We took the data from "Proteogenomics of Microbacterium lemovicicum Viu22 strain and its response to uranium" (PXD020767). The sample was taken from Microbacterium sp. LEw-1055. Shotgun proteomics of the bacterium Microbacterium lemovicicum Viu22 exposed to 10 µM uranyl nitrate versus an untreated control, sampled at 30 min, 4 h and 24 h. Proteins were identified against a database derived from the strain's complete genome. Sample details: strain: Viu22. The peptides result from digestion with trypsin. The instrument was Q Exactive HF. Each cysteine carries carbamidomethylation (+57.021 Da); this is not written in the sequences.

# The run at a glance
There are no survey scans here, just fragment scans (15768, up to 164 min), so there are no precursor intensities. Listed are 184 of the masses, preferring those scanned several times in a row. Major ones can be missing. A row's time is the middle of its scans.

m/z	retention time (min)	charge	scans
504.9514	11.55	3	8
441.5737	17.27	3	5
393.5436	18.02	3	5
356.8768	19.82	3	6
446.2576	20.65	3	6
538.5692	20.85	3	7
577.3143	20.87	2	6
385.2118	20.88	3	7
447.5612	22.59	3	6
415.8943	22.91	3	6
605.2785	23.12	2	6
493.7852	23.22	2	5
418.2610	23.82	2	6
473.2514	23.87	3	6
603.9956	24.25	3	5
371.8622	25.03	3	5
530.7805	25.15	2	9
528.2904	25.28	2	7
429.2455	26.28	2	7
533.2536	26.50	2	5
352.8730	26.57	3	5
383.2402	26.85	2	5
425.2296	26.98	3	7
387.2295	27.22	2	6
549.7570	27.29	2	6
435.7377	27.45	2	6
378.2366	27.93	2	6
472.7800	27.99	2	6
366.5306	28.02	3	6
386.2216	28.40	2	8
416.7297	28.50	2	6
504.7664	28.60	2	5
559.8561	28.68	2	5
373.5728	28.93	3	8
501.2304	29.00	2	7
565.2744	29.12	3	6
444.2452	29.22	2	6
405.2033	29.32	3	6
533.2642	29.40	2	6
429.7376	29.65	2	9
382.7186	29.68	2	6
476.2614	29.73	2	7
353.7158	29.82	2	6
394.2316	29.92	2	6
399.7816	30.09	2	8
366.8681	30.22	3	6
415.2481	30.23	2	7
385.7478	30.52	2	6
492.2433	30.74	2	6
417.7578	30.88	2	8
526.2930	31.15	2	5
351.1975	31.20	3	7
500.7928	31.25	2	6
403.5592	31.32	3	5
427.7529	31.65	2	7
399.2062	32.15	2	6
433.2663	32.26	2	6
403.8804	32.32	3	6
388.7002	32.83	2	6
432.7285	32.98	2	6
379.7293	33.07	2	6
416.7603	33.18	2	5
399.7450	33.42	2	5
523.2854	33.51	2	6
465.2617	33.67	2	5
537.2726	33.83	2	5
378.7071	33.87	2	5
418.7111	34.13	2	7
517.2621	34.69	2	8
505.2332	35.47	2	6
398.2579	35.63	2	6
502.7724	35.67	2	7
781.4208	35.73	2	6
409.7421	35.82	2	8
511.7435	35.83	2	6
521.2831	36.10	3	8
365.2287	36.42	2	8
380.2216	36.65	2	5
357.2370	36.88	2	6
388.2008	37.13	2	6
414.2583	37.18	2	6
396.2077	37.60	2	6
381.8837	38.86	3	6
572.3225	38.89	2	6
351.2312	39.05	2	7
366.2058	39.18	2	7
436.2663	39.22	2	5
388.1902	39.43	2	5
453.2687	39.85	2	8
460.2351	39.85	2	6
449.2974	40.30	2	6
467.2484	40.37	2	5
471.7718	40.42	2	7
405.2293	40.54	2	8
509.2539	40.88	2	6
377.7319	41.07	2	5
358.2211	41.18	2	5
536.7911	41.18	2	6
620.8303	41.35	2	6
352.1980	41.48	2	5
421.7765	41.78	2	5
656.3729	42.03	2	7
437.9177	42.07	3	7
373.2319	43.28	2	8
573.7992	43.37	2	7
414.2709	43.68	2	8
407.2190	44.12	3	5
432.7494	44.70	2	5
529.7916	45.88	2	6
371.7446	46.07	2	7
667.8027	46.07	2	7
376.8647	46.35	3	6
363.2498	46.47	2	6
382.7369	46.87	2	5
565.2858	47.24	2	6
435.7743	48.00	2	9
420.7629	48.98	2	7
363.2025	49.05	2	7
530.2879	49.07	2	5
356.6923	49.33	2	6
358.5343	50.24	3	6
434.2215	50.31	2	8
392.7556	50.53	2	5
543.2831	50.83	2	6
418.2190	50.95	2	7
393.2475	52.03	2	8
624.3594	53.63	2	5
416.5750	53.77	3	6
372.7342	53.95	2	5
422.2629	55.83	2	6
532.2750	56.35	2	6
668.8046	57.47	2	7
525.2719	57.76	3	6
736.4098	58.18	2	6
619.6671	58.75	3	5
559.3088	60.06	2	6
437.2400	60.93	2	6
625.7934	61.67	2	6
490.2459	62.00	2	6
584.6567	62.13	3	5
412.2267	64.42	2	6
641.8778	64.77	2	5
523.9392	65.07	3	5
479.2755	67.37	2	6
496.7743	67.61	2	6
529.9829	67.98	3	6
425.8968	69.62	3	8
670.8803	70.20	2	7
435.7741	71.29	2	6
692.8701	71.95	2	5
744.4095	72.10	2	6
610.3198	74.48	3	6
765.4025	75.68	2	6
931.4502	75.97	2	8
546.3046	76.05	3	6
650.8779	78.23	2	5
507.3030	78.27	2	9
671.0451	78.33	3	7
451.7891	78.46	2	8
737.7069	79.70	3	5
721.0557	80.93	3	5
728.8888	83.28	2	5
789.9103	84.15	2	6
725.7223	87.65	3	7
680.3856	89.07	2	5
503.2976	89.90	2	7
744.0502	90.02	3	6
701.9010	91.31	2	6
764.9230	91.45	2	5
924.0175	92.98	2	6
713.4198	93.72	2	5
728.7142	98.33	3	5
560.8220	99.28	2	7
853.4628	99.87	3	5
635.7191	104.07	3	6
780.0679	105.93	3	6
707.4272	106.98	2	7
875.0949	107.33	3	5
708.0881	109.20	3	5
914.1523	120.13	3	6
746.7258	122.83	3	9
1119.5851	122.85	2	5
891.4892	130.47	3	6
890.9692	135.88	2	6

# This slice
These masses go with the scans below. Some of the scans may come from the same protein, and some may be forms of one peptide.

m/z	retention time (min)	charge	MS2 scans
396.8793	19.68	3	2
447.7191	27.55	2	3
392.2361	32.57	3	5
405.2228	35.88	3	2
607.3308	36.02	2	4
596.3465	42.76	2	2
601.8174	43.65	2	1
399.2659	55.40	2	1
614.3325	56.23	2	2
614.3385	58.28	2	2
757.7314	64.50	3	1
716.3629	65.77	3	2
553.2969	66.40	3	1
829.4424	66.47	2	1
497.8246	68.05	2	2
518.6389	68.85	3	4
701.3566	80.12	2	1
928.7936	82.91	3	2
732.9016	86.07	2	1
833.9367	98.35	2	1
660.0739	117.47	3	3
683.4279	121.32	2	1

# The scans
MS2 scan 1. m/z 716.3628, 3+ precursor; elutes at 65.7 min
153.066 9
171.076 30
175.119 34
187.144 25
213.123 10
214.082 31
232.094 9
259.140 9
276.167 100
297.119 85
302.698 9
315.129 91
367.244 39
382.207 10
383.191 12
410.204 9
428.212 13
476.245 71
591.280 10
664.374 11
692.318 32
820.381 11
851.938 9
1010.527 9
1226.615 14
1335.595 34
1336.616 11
Peaks accounted for:
y1	175.119
b3-H2O	214.082
b3	232.094
y2-NH3	259.140
y2	276.167
b4-H2O	315.129
internal PLR	367.244
b5-H2O	428.212
y4	476.245
y5	591.280
internal PLRPAE	664.374
y6	692.318
y7	820.381
y12	1335.595
Hits:
#1 SGSTIPLRPAEAFQTDAETR [90%]

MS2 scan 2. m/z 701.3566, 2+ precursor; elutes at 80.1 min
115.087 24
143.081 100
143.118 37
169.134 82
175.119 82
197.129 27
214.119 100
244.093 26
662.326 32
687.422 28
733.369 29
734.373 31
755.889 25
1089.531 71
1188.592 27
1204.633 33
Peaks accounted for:
a2	115.087
b2	143.081
y1	175.119
b3	214.119
internal DQ	244.093
y5	662.326
y6	733.369
y9	1089.531
y10	1188.592
Hits:
#1 AAAVDQLATWAER [99%]
From: Signal recognition particle receptor FtsY (ftsY, A0A147F701, Microbacterium testaceum)

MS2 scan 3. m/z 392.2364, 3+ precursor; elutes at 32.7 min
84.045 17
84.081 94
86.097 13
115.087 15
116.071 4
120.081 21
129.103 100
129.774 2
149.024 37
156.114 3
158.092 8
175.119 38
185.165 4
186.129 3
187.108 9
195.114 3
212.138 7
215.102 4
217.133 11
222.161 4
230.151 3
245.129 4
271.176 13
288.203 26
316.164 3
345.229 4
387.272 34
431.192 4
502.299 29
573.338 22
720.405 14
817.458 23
Peaks accounted for:
imm K-NH3	84.081
imm L/I	86.097
imm F	120.081
y1-NH3	158.092
y1	175.119
internal DV-CO	187.108
b2-H2O	212.138
internal DV	215.102
internal PF-CO	217.133
b2	230.151
internal PF	245.129
y2-NH3	271.176
y2	288.203
internal PFA	316.164
y3	387.272
internal PFAD	431.192
y4	502.299
y5	573.338
y6	720.405
y7	817.458
Hits:
#1 TKKPFADVIR [95%]

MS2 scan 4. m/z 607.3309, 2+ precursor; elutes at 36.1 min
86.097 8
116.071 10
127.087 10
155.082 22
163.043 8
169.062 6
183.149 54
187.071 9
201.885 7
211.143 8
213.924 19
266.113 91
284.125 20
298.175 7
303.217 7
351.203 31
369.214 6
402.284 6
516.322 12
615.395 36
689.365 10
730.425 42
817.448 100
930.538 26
Peaks accounted for:
imm L/I	86.097
internal GP-CO	127.087
internal GP	155.082
b2-H2O	169.062
internal PL-CO	183.149
b2	187.071
internal PL	211.143
b3-H2O	266.113
b3	284.125
internal PLS	298.175
y2	303.217
y3	402.284
y4	516.322
y5	615.395
y6	730.425
y7	817.448
y8	930.538
Hits:
#1 EGPLSDVNVRK [99%]

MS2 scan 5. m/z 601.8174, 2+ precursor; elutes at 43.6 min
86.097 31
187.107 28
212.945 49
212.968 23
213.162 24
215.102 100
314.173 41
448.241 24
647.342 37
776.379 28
Peaks accounted for:
imm L/I	86.097
a2	187.107
internal VL	213.162
b2	215.102
b3	314.173
y4	448.241
y6	647.342
y7	776.379
Hits:
#1 VDVLEAQATEK [99%]

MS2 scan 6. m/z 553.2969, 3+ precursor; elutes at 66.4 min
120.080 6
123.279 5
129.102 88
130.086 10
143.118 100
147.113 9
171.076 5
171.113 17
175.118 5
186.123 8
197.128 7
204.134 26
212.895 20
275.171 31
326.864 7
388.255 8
Peaks accounted for:
y1-H2O	129.102
y1-NH3	130.086
a2	143.118
y1	147.113
b2	171.113
y2-H2O	186.123
y2	204.134
y3	275.171
y4	388.255
Hits:
#1 GLDDKIKNAAEDIAGK [90%]

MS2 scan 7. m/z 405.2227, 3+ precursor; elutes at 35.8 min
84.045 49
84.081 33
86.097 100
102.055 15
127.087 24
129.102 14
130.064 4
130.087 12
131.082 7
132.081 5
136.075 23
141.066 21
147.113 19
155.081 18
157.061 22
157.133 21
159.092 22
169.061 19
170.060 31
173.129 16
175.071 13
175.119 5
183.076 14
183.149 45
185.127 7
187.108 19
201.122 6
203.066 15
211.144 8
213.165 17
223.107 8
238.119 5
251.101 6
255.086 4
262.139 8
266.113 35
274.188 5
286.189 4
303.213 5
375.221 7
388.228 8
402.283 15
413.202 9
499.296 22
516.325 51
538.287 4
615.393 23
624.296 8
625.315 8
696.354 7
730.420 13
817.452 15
Same neutral mass as scan 4, in a different charge state and at about the same time. Shared peaks include scan 4's y2, y3, y4, y5, y6 and y7.
Peaks accounted for:
imm E-H2O	84.045
imm K-NH3	84.081
imm L/I	86.097
a1	102.055
y1-H2O	129.102
y1-NH3	130.087
y1	147.113
b2-H2O	169.061
b3-H2O	266.113
y2-NH3	286.189
y2	303.213
y3	402.283
internal PLSD	413.202
y4-NH3	499.296
y4	516.325
y5	615.393
y6	730.420
y7	817.452
Hits:
#1 EGPLSDVNVRK [99%]

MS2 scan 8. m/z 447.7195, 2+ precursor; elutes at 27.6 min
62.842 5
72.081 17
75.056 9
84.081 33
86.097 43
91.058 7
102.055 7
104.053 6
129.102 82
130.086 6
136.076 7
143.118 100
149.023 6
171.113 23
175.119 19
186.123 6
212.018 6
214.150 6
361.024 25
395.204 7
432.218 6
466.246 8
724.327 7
Peaks accounted for:
imm L/I	86.097
imm E	102.055
imm Y	136.076
a2	143.118
b2	171.113
y1	175.119
y3	395.204
y4	466.246
y6	724.327
Hits:
#1 GIEEAGYR [98%]

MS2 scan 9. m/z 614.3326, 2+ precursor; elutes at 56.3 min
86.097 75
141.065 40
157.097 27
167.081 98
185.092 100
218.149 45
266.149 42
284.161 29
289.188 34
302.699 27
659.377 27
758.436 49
Peaks accounted for:
y2	218.149
internal PSV-H2O	266.149
internal PSV	284.161
y3	289.188
y7	659.377
y8	758.436
Hits:
#1 ADPSVVEAAVAAK [90%]

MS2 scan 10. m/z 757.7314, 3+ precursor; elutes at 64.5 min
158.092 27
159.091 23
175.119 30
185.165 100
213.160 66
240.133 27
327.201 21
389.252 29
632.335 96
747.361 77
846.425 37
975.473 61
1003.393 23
Peaks accounted for:
y1-NH3	158.092
y1	175.119
a2	185.165
b2	213.160
b3	327.201
y3	389.252
y6	632.335
y7	747.361
y8	846.425
y9	975.473
Hits:
#1 LVNALEKPTSGSVEVDGADITR [90%]

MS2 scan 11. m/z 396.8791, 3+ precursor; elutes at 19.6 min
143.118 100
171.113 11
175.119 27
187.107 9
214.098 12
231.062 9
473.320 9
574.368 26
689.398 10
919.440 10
Peaks accounted for:
a2	143.118
b2	171.113
y1	175.119
internal DD	231.062
y4	473.320
y5	574.368
y6	689.398
y8	919.440
Hits:
#1 AVVDDDTAVKR [99%]

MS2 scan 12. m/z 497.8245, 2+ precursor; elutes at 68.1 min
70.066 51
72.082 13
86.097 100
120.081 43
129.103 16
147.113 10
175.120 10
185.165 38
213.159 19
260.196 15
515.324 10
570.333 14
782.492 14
Peaks accounted for:
imm P	70.066
imm V	72.082
imm L/I	86.097
y1	175.120
a2	185.165
b2	213.159
y5	570.333
y7	782.492
Hits:
#1 LVVIPQGIR [90%]

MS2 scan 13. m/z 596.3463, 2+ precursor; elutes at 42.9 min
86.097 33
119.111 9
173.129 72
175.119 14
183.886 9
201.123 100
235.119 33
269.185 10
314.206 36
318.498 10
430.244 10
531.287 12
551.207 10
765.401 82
Peaks accounted for:
imm L/I	86.097
a2	173.129
y1	175.119
b2	201.123
internal PH	235.119
b3	314.206
y4	430.244
y5	531.287
y7	765.401
Hits:
#1 TVLLPHTPGTR [98%]

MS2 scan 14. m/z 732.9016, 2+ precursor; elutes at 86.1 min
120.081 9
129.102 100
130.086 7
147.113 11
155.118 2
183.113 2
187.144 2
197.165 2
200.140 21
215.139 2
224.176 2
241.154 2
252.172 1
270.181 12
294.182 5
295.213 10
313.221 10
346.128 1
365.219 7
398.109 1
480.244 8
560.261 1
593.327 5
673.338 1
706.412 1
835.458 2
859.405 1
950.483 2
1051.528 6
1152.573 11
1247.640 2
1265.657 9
Peaks accounted for:
imm F	120.081
y1-H2O	129.102
y1-NH3	130.086
y1	147.113
b2-NH3	183.113
internal LT-CO	187.144
b2	200.140
internal LT	215.139
y2	294.182
b3-H2O	295.213
b3	313.221
y3	365.219
y4	480.244
y5	593.327
y6	706.412
y7	835.458
y8	950.483
y9	1051.528
y10	1152.573
y11-H2O	1247.640
y11	1265.657
Hits:
#1 AKLTTDELLDAFK [99%]

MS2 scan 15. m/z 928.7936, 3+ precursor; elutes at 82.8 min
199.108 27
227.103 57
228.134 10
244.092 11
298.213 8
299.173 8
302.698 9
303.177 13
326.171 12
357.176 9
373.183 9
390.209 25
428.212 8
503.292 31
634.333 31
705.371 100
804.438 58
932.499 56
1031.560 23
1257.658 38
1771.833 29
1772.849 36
Peaks accounted for:
internal PE-CO	199.108
internal PE	227.103
internal VQ	228.134
internal DQ	244.092
b3	298.213
internal QVA	299.173
y2	303.177
internal PEV	326.171
internal IDQ	357.176
y3-NH3	373.183
y3	390.209
y4	503.292
y5	634.333
y6	705.371
y7	804.438
y8	932.499
y9	1031.560
y11	1257.658
Hits:
#1 AIIDQYATHPGDTGSPEVQVAMLSQR [90%]

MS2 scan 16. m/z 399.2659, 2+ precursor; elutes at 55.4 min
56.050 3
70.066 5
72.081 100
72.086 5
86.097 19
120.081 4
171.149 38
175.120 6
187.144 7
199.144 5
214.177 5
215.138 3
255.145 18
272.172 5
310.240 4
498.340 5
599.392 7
Peaks accounted for:
imm P	70.066
imm V	72.081
imm L/I	86.097
a2	171.149
y1	175.120
internal TL-CO	187.144
b2	199.144
internal TL	215.138
y2-NH3	255.145
y2	272.172
y4	498.340
y5	599.392
Hits:
#1 VVTLIPR [99%]

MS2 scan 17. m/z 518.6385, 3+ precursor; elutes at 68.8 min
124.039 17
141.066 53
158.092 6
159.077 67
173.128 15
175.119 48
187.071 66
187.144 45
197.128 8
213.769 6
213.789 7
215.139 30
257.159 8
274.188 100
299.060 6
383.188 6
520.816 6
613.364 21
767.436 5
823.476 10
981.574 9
Peaks accounted for:
y1-NH3	158.092
a2	159.077
y1	175.119
b2	187.071
internal LT-CO	187.144
internal LT-H2O	197.128
internal LT	215.139
y2-NH3	257.159
y2	274.188
b4-H2O	383.188
y9(2+)	520.816
y5	613.364
b8-H2O	767.436
y7-NH3	823.476
Hits:
#1 GELTLTVARPIEVR [90%]

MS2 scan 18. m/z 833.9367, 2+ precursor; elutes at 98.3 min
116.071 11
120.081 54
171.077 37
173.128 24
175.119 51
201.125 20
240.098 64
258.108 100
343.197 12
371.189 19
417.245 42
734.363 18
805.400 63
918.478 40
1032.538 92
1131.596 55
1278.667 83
Peaks accounted for:
imm F	120.081
b2-H2O	171.077
internal SI-CO	173.128
y1	175.119
internal SI	201.125
b3-H2O	258.108
b4-H2O	371.189
y3	417.245
y6	734.363
y7	805.400
y8	918.478
y9	1032.538
y10	1131.596
y11	1278.667
Hits:
#1 STSIFVNIATTDLER [99%]

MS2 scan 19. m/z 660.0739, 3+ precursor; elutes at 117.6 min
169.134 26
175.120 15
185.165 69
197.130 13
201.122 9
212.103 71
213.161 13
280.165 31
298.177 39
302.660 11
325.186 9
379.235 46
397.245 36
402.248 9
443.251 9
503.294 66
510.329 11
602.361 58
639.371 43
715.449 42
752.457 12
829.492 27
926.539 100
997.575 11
Peaks accounted for: none
Hits: no confident match

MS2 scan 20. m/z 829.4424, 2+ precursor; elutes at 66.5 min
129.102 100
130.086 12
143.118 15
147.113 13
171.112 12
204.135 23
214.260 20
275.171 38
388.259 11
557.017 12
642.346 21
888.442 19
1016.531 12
The same neutral mass as scan 6, at another charge and at about the same time. Recurring here: that scan's b2, y1, y2, y3 and y4.
Peaks accounted for:
y1-H2O	129.102
y1-NH3	130.086
a2	143.118
y1	147.113
b2	171.112
y2	204.135
y3	275.171
y4	388.259
b6	642.346
y9	888.442
y10	1016.531
Hits:
#1 GLDDKIKNAAEDIAGK [90%]

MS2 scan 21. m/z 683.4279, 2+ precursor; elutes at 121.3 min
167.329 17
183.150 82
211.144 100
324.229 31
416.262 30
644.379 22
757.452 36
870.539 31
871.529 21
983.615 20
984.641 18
Peaks accounted for:
internal PLL	324.229
y3	416.262
y5	644.379
y6	757.452
y7	870.539
y8	983.615
Hits:
#1 TAPLLLLIDIQR [90%]

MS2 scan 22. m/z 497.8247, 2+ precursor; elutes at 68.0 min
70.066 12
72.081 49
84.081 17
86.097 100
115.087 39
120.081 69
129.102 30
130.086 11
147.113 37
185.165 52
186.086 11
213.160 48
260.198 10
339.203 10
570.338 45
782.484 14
Same precursor as scan 12 and at about the same time. Shared peaks include that scan's b2, y5 and y7.
Peaks accounted for:
imm P	70.066
imm V	72.081
imm L/I	86.097
a2	185.165
internal QG	186.086
b2	213.160
internal IPQ	339.203
y5	570.338
y7	782.484
Hits:
#1 LVVIPQGIR [90%]

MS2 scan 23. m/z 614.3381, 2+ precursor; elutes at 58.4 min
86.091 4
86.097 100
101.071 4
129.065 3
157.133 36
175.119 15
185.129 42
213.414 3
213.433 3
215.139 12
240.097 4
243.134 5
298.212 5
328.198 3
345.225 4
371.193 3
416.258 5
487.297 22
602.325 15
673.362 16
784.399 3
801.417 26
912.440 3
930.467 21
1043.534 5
Peaks accounted for:
imm L/I	86.097
imm Q	101.071
internal AG	129.065
a2	157.133
y1	175.119
b2	185.129
internal IE-CO	215.139
internal IE	243.134
b3	298.212
y3-NH3	328.198
y3	345.225
internal IEQ	371.193
y4	416.258
y5	487.297
y6	602.325
y7	673.362
y8-NH3	784.399
y8	801.417
y9-H2O	912.440
y9	930.467
y10	1043.534
Hits:
#1 ALIEQADAAGLR [99%]

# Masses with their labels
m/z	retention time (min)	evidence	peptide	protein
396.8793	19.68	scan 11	AVVDDDTAVKR	-
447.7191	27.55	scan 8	GIEEAGYR	-
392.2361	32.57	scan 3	TKKPFADVIR	-
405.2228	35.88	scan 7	EGPLSDVNVRK	-
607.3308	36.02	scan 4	EGPLSDVNVRK	-
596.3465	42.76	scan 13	TVLLPHTPGTR	-
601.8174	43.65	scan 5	VDVLEAQATEK	-
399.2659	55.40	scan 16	VVTLIPR	-
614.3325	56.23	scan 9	ADPSVVEAAVAAK	-
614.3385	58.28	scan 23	ALIEQADAAGLR	-
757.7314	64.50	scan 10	LVNALEKPTSGSVEVDGADITR	-
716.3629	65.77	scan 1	SGSTIPLRPAEAFQTDAETR	-
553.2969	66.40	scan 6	GLDDKIKNAAEDIAGK	-
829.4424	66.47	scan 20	GLDDKIKNAAEDIAGK	-
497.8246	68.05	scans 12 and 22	LVVIPQGIR	-
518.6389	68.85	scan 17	GELTLTVARPIEVR	-
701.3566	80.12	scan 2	AAAVDQLATWAER	ftsY
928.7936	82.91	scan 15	AIIDQYATHPGDTGSPEVQVAMLSQR	-
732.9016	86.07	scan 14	AKLTTDELLDAFK	-
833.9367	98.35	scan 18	STSIFVNIATTDLER	-
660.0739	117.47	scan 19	unlabelled	-
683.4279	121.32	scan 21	TAPLLLLIDIQR	-